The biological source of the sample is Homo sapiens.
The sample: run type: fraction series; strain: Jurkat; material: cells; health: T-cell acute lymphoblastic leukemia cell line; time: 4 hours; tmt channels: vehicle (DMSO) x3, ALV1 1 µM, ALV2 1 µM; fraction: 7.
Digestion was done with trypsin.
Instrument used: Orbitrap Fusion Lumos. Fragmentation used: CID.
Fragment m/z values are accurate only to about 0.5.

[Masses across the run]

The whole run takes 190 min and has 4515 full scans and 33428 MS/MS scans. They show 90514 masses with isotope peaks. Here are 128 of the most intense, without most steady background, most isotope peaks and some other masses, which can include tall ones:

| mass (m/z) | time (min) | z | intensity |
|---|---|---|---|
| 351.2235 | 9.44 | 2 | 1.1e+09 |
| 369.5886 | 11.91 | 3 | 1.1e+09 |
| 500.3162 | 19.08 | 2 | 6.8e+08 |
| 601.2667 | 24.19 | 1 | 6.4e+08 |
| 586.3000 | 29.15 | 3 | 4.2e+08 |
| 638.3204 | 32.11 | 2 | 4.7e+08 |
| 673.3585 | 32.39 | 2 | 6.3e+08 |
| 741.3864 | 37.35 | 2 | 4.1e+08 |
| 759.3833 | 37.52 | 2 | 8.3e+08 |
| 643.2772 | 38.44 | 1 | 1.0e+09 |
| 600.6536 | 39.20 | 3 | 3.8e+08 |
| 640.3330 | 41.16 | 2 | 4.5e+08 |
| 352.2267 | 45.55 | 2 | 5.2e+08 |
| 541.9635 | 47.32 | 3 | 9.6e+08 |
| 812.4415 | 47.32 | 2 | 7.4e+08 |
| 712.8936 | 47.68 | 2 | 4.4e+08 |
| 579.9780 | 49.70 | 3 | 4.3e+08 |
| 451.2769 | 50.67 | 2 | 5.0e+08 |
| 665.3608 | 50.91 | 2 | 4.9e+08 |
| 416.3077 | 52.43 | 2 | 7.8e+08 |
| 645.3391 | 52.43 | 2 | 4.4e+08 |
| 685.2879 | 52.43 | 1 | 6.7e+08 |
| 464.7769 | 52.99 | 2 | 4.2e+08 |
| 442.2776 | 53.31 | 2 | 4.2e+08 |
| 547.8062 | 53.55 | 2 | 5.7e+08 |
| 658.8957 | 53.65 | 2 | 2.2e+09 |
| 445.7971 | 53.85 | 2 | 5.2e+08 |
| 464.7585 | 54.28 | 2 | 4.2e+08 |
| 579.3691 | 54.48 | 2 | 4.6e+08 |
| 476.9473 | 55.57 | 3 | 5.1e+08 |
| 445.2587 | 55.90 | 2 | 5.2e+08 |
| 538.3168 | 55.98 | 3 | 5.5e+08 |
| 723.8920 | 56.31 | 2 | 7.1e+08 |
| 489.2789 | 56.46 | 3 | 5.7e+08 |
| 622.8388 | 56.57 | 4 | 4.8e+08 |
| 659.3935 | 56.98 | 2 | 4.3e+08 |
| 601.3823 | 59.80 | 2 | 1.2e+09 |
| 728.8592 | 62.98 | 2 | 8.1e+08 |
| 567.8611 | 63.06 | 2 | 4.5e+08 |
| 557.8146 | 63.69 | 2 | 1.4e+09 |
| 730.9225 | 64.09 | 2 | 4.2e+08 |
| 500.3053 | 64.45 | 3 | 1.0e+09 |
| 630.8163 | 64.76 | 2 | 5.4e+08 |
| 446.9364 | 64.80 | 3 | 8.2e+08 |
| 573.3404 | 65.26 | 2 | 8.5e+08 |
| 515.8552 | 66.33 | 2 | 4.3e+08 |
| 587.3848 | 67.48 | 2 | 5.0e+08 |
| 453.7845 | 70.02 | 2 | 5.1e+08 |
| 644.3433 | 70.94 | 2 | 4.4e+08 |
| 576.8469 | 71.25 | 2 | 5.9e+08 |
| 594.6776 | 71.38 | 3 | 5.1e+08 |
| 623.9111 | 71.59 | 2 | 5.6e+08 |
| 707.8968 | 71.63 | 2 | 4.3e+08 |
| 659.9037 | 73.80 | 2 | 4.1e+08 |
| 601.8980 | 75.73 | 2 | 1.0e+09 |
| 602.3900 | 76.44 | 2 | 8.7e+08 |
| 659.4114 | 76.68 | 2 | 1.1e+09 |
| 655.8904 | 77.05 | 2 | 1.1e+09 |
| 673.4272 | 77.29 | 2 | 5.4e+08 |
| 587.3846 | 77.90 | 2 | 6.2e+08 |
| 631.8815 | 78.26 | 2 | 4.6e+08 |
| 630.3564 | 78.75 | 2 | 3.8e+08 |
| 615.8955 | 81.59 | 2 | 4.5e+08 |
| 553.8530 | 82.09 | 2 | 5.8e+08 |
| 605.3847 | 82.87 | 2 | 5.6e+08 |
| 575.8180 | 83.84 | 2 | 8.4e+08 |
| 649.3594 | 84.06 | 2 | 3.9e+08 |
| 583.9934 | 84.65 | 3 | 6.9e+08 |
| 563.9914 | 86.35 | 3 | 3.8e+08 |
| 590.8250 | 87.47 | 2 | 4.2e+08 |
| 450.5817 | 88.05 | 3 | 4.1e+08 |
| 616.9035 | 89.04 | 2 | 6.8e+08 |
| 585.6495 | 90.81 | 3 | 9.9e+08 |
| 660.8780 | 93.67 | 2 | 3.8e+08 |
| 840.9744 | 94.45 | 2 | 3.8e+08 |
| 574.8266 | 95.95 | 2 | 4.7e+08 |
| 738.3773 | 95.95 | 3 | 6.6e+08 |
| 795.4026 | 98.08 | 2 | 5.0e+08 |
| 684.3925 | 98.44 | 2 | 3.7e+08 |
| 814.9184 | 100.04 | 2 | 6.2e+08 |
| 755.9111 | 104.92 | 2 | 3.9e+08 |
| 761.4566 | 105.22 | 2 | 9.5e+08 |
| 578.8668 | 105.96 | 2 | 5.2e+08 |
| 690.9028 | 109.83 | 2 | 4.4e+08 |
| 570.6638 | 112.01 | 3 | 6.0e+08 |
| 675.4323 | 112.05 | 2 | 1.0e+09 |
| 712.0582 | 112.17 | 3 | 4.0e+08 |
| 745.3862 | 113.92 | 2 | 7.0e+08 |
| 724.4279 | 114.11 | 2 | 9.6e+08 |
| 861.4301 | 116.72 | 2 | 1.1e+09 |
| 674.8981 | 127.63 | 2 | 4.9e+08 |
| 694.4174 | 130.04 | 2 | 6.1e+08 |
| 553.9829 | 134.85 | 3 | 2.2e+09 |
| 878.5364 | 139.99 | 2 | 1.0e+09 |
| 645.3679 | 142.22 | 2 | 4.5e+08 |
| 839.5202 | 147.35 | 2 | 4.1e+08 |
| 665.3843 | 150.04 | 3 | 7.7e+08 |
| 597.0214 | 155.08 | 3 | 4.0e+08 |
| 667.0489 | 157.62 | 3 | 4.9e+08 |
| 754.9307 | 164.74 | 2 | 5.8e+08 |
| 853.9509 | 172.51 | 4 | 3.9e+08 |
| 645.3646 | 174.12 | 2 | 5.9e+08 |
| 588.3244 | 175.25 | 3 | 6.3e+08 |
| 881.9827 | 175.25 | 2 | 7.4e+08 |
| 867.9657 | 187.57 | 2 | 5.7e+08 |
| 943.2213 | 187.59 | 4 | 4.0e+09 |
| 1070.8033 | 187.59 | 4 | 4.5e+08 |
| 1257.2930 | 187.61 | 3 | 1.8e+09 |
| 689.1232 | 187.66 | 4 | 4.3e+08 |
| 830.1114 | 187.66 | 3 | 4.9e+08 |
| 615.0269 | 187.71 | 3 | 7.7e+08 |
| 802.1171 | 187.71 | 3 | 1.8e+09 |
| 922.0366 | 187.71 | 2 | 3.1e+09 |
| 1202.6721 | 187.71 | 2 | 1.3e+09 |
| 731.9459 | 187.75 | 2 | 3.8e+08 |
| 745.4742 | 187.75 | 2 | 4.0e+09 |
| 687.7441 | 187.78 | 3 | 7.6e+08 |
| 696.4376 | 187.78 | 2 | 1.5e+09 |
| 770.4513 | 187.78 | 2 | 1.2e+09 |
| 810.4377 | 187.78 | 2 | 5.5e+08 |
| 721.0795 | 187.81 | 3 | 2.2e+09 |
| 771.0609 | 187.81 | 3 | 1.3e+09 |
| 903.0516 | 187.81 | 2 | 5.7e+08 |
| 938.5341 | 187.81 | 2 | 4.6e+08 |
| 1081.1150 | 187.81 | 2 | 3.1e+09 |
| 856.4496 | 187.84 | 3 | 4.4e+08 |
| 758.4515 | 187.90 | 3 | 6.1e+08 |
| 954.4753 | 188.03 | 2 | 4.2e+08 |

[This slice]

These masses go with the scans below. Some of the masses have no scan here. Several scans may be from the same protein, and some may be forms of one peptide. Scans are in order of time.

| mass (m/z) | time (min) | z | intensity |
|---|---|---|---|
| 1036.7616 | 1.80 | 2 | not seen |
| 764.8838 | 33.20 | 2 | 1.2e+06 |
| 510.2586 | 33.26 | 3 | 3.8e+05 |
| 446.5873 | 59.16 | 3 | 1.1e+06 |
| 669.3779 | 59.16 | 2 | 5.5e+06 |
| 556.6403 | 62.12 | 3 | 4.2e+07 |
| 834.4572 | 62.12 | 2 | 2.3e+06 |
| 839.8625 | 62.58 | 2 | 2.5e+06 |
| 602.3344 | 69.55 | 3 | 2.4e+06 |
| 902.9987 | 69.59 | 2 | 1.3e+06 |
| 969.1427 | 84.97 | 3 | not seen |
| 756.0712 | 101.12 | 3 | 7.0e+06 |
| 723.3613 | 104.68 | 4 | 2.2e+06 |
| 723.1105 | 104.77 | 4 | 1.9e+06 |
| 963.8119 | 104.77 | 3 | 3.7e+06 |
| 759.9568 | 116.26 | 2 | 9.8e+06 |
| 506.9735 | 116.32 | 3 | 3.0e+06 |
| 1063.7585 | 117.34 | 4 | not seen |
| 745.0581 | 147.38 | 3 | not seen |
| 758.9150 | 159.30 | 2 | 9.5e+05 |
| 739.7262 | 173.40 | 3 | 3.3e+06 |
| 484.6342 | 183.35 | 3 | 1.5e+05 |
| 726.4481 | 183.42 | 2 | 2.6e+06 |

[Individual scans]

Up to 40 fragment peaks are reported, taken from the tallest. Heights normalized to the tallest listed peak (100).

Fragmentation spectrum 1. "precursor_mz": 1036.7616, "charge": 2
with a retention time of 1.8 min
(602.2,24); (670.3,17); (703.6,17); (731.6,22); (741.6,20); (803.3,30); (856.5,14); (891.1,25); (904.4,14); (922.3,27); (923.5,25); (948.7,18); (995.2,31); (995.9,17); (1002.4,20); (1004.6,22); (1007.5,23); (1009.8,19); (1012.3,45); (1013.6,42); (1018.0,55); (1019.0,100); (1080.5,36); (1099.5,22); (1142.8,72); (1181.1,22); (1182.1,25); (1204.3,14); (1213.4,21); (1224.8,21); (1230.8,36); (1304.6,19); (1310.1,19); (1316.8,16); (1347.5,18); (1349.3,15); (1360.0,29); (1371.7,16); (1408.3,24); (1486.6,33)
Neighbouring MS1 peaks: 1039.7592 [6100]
Putative IDs: none found

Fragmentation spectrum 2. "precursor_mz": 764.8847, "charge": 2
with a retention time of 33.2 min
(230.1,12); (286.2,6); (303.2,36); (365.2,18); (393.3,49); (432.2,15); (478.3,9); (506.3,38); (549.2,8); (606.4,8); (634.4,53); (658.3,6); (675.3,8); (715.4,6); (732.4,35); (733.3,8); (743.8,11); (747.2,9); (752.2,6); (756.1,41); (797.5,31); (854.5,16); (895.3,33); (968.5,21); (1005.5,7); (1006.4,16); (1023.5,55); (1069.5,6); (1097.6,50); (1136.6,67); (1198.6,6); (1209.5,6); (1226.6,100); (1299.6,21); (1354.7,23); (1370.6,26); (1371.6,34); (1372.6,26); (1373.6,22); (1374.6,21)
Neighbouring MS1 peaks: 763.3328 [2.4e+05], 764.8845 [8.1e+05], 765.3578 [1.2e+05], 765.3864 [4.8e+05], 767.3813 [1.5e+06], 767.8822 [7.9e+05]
Putative IDs:
- [+229.1629]-YIQYGNEEQR: 0.99
What each peak is: 303.2 y2, 432.2 y3, 675.3 y5, 732.4 y6, 895.3 y7, 1023.5 y8, 1136.6 y9, 393.3 b1, 506.3 b2, 634.4 b3, 797.5 b4, 854.5 b5, 968.5 b6, 1097.6 b7, 1226.6 b8, 1354.7 b9, 286.2 y2-NH3, 658.3 y5-NH3, 715.4 y6-NH3, 1005.5 y8-H2O, 1006.4 y8-NH3, 1209.5 b8-NH3, 365.2 a1, 478.3 a2, 606.4 a3, 1069.5 a7, 1198.6 a8, 756.1 precursor-H2O++, 733.3 y6 M+1

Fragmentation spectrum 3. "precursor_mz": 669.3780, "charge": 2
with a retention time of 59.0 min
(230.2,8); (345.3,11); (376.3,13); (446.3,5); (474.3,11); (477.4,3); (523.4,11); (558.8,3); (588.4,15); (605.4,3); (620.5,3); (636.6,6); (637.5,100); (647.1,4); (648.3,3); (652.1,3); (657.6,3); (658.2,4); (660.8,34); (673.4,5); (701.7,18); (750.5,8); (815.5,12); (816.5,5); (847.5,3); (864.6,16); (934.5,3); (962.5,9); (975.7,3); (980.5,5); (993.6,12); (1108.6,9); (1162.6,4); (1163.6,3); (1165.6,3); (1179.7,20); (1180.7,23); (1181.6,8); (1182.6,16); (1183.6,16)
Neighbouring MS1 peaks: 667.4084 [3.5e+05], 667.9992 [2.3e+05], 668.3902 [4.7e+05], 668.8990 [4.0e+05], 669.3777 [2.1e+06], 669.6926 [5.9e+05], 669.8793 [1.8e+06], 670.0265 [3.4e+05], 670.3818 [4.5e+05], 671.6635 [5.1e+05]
Putative IDs:
- [+229.1629]-DENINFK[+229.1629]: 0.99
What each peak is: 376.3 y1, 523.4 y2, 637.5 y3, 750.5 y4, 864.6 y5, 993.6 y6, 345.3 b1, 474.3 b2, 588.4 b3, 815.5 b5, 962.5 b6, 620.5 y3-NH3, 847.5 y5-NH3, 975.7 y6-H2O, 446.3 a2, 673.4 a4, 934.5 a6, 660.8 precursor-H2O++, 816.5 b5 M+1

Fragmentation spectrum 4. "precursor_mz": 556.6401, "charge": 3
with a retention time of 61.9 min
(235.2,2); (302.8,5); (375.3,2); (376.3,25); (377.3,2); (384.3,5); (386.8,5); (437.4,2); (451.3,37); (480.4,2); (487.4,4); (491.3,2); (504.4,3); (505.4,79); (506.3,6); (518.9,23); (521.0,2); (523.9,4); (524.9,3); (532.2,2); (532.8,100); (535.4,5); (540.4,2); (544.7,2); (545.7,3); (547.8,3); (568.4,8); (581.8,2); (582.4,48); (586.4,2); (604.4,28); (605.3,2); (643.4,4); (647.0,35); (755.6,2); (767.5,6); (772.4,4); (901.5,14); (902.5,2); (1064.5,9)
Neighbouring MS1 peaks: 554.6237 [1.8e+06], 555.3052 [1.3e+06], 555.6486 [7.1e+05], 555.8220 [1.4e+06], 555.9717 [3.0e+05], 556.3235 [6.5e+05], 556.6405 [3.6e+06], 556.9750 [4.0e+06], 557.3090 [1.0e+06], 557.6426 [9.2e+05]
Putative IDs:
- [+229.1629]-HLYEEYVEK[+229.1629]: 0.99
What each peak is: 376.3 y1, 505.4 y2, 604.4 y3, 302.8 y3++, 767.5 y4, 384.3 y4++, 480.4 b2, 643.4 b3, 772.4 b4, 386.8 b4++, 901.5 b5, 451.3 b5++, 1064.5 b6, 532.8 b6++, 582.4 b7++, 647.0 b8++, 487.4 y2-H2O, 504.4 y6-H2O++, 523.9 b6-H2O++, 377.3 y1 M+1, 506.3 y2 M+1, 605.3 y3 M+1, 902.5 b5 M+1

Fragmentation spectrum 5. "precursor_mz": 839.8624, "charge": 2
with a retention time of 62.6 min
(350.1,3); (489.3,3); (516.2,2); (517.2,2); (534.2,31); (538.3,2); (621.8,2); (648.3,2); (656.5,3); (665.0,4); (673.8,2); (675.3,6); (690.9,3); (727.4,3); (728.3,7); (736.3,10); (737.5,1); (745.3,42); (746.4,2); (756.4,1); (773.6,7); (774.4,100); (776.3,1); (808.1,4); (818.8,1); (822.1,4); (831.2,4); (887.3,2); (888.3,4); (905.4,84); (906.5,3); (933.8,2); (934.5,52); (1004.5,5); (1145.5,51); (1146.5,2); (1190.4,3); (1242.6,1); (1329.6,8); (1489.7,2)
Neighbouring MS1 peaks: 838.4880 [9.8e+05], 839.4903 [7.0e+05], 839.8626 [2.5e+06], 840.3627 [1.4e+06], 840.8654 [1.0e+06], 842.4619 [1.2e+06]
Putative IDs:
- [+229.1629]-SGDWVC[+57.0215]PNPSC[+57.0215]GN: 0.99
What each peak is: 350.1 y3, 534.2 y5, 745.3 y7, 905.4 y8, 1004.5 y9, 1190.4 y10, 489.3 b3, 675.3 b4, 774.4 b5, 934.5 b6, 1145.5 b8, 1242.6 b9, 1329.6 b10, 1489.7 b11, 516.2 y5-H2O, 517.2 y5-NH3, 727.4 y7-H2O, 728.3 y7-NH3, 887.3 y8-H2O, 888.3 y8-NH3, 756.4 b5-H2O, 1146.5 b8 M+1

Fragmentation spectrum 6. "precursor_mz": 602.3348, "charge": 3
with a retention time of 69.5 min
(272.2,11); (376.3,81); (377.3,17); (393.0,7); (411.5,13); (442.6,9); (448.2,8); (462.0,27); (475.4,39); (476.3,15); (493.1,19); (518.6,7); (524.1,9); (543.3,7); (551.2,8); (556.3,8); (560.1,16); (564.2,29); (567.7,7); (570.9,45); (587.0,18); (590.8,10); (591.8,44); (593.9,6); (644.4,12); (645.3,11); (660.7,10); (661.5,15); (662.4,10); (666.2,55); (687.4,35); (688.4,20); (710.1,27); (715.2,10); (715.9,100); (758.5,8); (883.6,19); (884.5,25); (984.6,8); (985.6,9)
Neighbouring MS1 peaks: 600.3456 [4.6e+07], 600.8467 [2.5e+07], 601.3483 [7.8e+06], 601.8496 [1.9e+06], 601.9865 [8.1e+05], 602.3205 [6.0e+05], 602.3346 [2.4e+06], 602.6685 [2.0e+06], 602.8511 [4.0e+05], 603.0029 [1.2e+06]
Putative IDs:
- [+229.1629]-QSELPVTC[+57.0215]GEVK[+229.1629]: 0.99
What each peak is: 376.3 y1, 475.4 y2, 661.5 y4, 411.5 y5++, 462.0 y6++, 560.1 y8++, 687.4 b4, 883.6 b6, 442.6 b6++, 984.6 b7, 493.1 b7++, 666.2 b10++, 644.4 y4-NH3, 556.3 b3-H2O, 377.3 y1 M+1, 476.3 y2 M+1, 688.4 b4 M+1

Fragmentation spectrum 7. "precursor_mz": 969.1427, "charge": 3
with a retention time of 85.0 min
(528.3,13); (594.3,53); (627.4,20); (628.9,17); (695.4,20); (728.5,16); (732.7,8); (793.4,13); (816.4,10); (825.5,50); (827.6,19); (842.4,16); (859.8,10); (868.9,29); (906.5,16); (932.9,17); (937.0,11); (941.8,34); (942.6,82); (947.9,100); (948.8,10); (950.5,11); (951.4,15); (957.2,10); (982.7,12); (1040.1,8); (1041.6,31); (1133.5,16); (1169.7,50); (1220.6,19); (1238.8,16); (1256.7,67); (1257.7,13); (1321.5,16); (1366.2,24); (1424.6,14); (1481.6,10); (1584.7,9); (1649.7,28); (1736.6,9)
Putative IDs:
- [+229.1629]-ALNVTVDVQSPAC[+57.0215]TSYQM[+15.9949]TPQGHR: 0.99
What each peak is: 594.3 y5, 695.4 y6, 842.4 y7, 1133.5 y9, 1220.6 y10, 1321.5 y11, 1481.6 y12, 1649.7 y14, 825.5 y14++, 1736.6 y15, 868.9 y15++, 932.9 y16++, 982.7 y17++, 1040.1 y18++, 528.3 b3, 627.4 b4, 728.5 b5, 827.6 b6, 942.6 b7, 1041.6 b8, 1169.7 b9, 1256.7 b10, 628.9 b10++, 1424.6 b12, 1584.7 b13, 1366.2 b23++, 816.4 y14-H2O++, 1257.7 b10 M+1

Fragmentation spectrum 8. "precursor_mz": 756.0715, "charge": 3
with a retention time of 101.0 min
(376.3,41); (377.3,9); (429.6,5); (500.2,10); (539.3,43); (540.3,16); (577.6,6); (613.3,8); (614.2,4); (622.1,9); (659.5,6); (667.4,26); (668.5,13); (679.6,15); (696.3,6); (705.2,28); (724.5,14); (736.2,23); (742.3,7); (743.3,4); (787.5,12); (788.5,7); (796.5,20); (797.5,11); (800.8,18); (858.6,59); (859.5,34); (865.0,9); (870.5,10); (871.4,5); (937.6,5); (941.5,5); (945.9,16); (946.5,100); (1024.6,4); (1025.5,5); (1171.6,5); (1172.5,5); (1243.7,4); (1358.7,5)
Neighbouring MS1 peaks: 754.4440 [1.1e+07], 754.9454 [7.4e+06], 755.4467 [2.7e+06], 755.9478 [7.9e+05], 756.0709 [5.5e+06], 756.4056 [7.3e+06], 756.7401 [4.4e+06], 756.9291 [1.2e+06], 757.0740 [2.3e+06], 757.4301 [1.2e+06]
Putative IDs:
- [+229.1629]-ISTQQAPSEADLEQYK[+229.1629]: 0.99
What each peak is: 376.3 y1, 539.3 y2, 667.4 y3, 796.5 y4, 705.2 y10++, 659.5 b4, 787.5 b5, 858.6 b6, 1171.6 b9, 622.1 b10++, 679.6 b11++, 736.2 b12++, 800.8 b13++, 945.9 b15++, 1025.5 b8-NH3, 377.3 y1 M+1, 540.3 y2 M+1, 668.5 y3 M+1, 788.5 b5 M+1, 797.5 y4 M+1, 859.5 b6 M+1

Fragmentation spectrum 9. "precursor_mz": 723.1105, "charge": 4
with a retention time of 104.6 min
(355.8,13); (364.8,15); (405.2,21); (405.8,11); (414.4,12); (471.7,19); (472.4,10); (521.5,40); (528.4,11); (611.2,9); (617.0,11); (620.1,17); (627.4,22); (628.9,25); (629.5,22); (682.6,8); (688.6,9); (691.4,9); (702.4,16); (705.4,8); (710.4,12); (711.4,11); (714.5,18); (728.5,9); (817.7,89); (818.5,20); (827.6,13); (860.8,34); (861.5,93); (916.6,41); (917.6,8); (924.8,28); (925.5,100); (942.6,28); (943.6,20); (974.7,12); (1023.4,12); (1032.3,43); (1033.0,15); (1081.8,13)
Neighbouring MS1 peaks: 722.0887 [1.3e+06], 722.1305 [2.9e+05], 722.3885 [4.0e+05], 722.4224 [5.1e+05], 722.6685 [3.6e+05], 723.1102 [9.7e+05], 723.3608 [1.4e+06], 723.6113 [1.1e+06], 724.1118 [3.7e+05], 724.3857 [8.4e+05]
Compared with scan 7, the neutral mass is about 15.99 Da lighter. Shared peaks include scan 7's b3, b4, b5, b6 and b7. Shifted by that mass, divided by the ion's charge: scan 7's y14++ to 817.7, y15++ to 860.8, y16++ to 924.8, y17++ to 974.7, y18++ to 1032.3.
Putative IDs:
- [+229.1629]-ALNVTVDVQSPAC[+57.0215]TSYQMTPQGHR: 0.90
What each peak is: 817.7 y14++, 860.8 y15++, 924.8 y16++, 974.7 y17++, 1032.3 y18++, 688.6 y18+++, 1081.8 y19++, 528.4 b3, 627.4 b4, 728.5 b5, 827.6 b6, 942.6 b7, 521.5 b8++, 1033.0 b17++, 682.6 y18-H2O+++, 710.4 b5-H2O, 414.4 b2 or b6++, 943.6 b7 M+1

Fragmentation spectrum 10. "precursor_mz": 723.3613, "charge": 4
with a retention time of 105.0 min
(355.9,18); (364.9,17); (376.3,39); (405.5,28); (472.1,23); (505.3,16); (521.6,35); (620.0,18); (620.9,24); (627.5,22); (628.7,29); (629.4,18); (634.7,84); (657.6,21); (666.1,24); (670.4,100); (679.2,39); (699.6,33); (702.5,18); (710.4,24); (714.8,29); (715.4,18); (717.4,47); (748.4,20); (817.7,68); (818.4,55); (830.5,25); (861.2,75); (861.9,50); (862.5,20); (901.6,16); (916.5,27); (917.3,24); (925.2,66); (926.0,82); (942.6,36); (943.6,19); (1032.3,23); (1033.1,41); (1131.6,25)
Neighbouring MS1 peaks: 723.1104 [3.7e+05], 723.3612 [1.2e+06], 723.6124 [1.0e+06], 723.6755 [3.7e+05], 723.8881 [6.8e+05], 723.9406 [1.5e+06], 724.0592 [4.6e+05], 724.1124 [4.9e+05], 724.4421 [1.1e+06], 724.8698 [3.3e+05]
Putative IDs:
- [+229.1629]-ALNVTVDVQSPAC[+57.0215]TSYQMTPQGHR picked at isotope +1: 0.70
What each peak is: 817.7 y14++, 861.2 y15++, 925.2 y16++, 627.5 b4, 364.9 b5++, 942.6 b7, 710.4 b5-H2O, 1032.3 y18++ or b17++, 943.6 b7 M+1

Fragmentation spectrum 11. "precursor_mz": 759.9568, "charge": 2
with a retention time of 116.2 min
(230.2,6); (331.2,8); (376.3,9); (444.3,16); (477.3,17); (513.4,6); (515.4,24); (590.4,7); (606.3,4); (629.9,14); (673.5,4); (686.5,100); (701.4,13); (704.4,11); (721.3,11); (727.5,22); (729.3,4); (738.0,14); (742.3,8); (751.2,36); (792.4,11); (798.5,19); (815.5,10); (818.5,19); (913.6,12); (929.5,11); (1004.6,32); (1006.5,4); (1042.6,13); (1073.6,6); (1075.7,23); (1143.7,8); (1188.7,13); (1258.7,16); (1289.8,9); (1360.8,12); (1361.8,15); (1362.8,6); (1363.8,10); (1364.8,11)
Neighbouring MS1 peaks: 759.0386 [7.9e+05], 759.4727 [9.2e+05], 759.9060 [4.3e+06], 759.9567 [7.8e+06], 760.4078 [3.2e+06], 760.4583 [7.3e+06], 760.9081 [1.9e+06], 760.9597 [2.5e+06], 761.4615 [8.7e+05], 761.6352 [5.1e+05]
Putative IDs:
- [+229.1629]-TLAWNNITK[+229.1629]: 0.99
What each peak is: 376.3 y1, 477.3 y2, 590.4 y3, 704.4 y4, 818.5 y5, 1004.6 y6, 1075.7 y7, 1188.7 y8, 331.2 b1, 444.3 b2, 515.4 b3, 701.4 b4, 815.5 b5, 929.5 b6, 1042.6 b7, 1143.7 b8, 686.5 y4-H2O, 798.5 b5-NH3, 673.5 a4, 751.2 precursor-H2O++

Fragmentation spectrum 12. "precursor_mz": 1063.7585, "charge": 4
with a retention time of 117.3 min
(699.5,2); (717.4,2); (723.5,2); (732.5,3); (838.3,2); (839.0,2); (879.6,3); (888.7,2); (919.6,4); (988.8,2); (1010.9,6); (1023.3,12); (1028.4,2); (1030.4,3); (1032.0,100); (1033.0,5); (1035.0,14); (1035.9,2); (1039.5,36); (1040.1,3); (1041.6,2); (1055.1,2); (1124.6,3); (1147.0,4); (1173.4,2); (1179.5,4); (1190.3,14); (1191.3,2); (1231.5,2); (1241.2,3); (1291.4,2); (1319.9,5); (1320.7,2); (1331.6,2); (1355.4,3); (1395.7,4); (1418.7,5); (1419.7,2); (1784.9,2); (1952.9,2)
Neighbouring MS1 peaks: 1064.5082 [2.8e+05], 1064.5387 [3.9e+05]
Putative IDs:
- [+229.1629]-SLTWPPSGS[+79.9663]PSHAGTTPPENGLSEHPC[+57.0215]ETEQINAK[+229.1629]: 0.45
- [+229.1629]-SLTWPPSGSPS[+79.9663]HAGTTPPENGLSEHPC[+57.0215]ETEQINAK[+229.1629]: 0.15
- [+229.1629]-SLTWPPSGSPSHAGTT[+79.9663]PPENGLSEHPC[+57.0215]ETEQINAK[+229.1629]: 0.10
- [+229.1629]-SLTWPPS[+79.9663]GSPSHAGTTPPENGLSEHPC[+57.0215]ETEQINAK[+229.1629]: 0.10
These differ only in where the modification sits.
What each peak is for the first candidate: 1418.7 y10, 1190.3 y19++, 1355.4 y23++, 1179.5 y31+++, 717.4 b4, 1124.6 b9-H3PO4, 723.5 b12-H3PO4++, 1039.5 precursor-H3PO4++++, 1419.7 y10 M+1

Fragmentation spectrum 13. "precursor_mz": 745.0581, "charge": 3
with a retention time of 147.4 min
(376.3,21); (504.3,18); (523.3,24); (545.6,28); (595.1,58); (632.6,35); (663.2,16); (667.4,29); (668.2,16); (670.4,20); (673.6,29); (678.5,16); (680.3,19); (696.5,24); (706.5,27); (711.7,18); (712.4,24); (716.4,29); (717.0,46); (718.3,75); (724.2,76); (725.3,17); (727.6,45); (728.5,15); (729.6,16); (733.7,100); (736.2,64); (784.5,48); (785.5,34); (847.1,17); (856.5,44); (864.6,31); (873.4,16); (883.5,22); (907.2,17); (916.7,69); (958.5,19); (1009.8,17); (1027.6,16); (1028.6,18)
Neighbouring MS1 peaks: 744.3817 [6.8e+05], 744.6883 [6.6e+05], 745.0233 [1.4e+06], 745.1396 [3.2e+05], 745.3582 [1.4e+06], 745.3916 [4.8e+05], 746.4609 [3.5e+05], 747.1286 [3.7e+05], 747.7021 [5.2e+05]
Putative IDs:
- [+229.1629]-SLGEEQFSVGSVNFM[+15.9949]K[+229.1629]: 0.99
What each peak is: 376.3 y1, 523.3 y2, 670.4 y3, 784.5 y4, 883.5 y5, 1027.6 y7, 632.6 b10++, 595.1 b9-H2O++, 716.4 b12-H2O++, 847.1 b14-H2O++

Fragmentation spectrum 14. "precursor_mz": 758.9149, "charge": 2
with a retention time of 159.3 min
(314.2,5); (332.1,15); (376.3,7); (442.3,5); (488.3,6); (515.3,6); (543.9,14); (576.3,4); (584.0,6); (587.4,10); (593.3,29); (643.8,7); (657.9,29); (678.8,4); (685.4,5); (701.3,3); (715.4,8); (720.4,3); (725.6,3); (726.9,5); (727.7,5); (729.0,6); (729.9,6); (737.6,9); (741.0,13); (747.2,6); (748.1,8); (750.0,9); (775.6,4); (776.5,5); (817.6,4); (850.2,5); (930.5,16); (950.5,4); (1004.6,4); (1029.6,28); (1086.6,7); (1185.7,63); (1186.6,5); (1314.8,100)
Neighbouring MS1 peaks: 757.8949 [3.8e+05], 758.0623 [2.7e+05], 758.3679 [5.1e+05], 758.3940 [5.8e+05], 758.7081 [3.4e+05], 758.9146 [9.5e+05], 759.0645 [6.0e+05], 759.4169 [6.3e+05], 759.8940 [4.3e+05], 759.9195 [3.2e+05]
Putative IDs:
- [+229.1629]-IVSWSQVGVEPS: 0.99
What each peak is: 332.1 y3, 488.3 y5, 587.4 y6, 442.3 b2, 930.5 b6, 1029.6 b7, 1086.6 b8, 1185.7 b9, 1314.8 b10, 314.2 y3-H2O, 750.0 precursor-H2O++, 1186.6 b9 M+1

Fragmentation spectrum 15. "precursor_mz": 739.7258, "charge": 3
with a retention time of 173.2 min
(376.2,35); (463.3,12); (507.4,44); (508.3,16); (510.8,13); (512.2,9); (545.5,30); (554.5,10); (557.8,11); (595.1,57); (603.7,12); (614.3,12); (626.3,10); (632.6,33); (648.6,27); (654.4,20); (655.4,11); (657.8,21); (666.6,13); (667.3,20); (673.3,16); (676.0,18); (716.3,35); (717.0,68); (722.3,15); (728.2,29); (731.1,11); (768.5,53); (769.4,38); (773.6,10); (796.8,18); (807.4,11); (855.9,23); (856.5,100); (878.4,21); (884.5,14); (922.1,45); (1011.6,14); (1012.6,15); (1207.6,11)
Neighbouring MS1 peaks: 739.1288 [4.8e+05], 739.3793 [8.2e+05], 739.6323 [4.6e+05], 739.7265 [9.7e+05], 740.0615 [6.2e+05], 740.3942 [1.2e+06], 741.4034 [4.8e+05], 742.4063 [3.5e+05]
Against scan 13, this peptide measures about 16.00 Da lighter. Recurring here: that scan's b10++ and y1. Moved by the same mass: scan 13's y2 to 507.4, y3 to 654.4, y4 to 768.5, y7 to 1011.6.
Putative IDs:
- [+229.1629]-SLGEEQFSVGSVNFMK[+229.1629]: 0.90
What each peak is: 376.2 y1, 507.4 y2, 654.4 y3, 768.5 y4, 1011.6 y7, 673.3 y10++, 510.8 b7++, 554.5 b8++, 632.6 b10++, 676.0 b11++, 855.9 b14++, 545.5 b8-H2O++, 595.1 b9-H2O++, 716.3 b12-H2O++, 773.6 b13-H2O++, 508.3 y2 M+1, 655.4 y3 M+1

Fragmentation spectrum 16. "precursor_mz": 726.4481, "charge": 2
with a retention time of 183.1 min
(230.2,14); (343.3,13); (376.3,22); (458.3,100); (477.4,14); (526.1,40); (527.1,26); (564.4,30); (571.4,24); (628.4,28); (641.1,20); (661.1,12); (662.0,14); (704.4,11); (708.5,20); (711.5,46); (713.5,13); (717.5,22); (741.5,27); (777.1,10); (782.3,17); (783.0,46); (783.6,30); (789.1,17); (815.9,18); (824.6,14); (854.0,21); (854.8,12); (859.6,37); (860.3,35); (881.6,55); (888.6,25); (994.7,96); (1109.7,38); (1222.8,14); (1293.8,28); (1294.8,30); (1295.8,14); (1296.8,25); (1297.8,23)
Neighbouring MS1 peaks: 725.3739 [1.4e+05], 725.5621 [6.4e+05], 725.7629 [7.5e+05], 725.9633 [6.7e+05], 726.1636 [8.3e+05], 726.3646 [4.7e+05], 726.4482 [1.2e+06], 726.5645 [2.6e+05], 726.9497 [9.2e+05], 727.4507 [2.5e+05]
Putative IDs:
- [+229.1629]-LDLGLFSTK[+229.1629]: 0.99
What each peak is: 376.3 y1, 477.4 y2, 564.4 y3, 711.5 y4, 824.6 y5, 881.6 y6, 994.7 y7, 1109.7 y8, 343.3 b1, 458.3 b2, 571.4 b3, 628.4 b4, 741.5 b5, 888.6 b6, 713.5 a5, 717.5 precursor-H2O++

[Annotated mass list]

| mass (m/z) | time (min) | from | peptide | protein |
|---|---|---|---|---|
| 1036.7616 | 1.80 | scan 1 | not assigned | - |
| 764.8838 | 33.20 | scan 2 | [+229.1629]-YIQYGNEEQR | PUM3 |
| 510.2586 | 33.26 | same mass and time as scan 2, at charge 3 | [+229.1629]-YIQYGNEEQR | PUM3 |
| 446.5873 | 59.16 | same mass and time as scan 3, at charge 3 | [+229.1629]-DENINFK[+229.1629] | SP100 |
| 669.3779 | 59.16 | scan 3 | [+229.1629]-DENINFK[+229.1629] | SP100 |
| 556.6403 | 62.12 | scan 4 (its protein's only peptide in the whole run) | [+229.1629]-HLYEEYVEK[+229.1629] | BRD7 (rests on one peptide) |
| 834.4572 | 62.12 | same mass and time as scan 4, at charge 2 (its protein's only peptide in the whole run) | [+229.1629]-HLYEEYVEK[+229.1629] | BRD7 (rests on one peptide) |
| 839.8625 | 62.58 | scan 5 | [+229.1629]-SGDWVC[+57.0215]PNPSC[+57.0215]GN | TAF15 |
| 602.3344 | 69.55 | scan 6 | [+229.1629]-QSELPVTC[+57.0215]GEVK[+229.1629] | SP100 |
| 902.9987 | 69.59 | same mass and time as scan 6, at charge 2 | [+229.1629]-QSELPVTC[+57.0215]GEVK[+229.1629] | SP100 |
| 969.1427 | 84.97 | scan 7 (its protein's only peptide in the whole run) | [+229.1629]-ALNVTVDVQSPAC[+57.0215]TSYQM[+15.9949]TPQGHR | INCENP (rests on one peptide) |
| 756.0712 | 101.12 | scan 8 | [+229.1629]-ISTQQAPSEADLEQYK[+229.1629] | SCFD1 |
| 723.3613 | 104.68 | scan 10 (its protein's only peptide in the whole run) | [+229.1629]-ALNVTVDVQSPAC[+57.0215]TSYQMTPQGHR picked at isotope +1 (uncertain) | INCENP, if the peptide is right (rests on one peptide) |
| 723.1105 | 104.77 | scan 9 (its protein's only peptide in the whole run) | [+229.1629]-ALNVTVDVQSPAC[+57.0215]TSYQMTPQGHR | INCENP (rests on one peptide) |
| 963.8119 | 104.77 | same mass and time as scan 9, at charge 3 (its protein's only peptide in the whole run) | [+229.1629]-ALNVTVDVQSPAC[+57.0215]TSYQMTPQGHR | INCENP (rests on one peptide) |
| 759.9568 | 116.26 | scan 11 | [+229.1629]-TLAWNNITK[+229.1629] | NSMAF |
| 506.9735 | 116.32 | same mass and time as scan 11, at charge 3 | [+229.1629]-TLAWNNITK[+229.1629] | NSMAF |
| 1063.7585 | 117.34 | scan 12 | [+229.1629]-SLTWPPSGS[+79.9663]PSHAGTTPPENGLSEHPC[+57.0215]ETEQINAK[+229.1629] (only a guess) | SP100, if the peptide is right |
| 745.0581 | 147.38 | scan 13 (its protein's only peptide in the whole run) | [+229.1629]-SLGEEQFSVGSVNFM[+15.9949]K[+229.1629] | ESCO2 (rests on one peptide) |
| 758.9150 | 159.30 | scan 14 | [+229.1629]-IVSWSQVGVEPS | ACAT2 |
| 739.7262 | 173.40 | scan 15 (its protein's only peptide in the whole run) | [+229.1629]-SLGEEQFSVGSVNFMK[+229.1629] | ESCO2 (rests on one peptide) |
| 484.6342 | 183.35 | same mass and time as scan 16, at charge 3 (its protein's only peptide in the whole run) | [+229.1629]-LDLGLFSTK[+229.1629] | UTY (or a close relative) (rests on one peptide) |
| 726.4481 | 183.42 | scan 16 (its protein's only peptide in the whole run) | [+229.1629]-LDLGLFSTK[+229.1629] | UTY (or a close relative) (rests on one peptide) |

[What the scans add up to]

- Scans 3 and 6: 2 peptides of Nuclear autoantigen Sp-100 (SP100, P23497). These scans cover residues 595-613 of its 879 residues. Scan 12 may belong here too.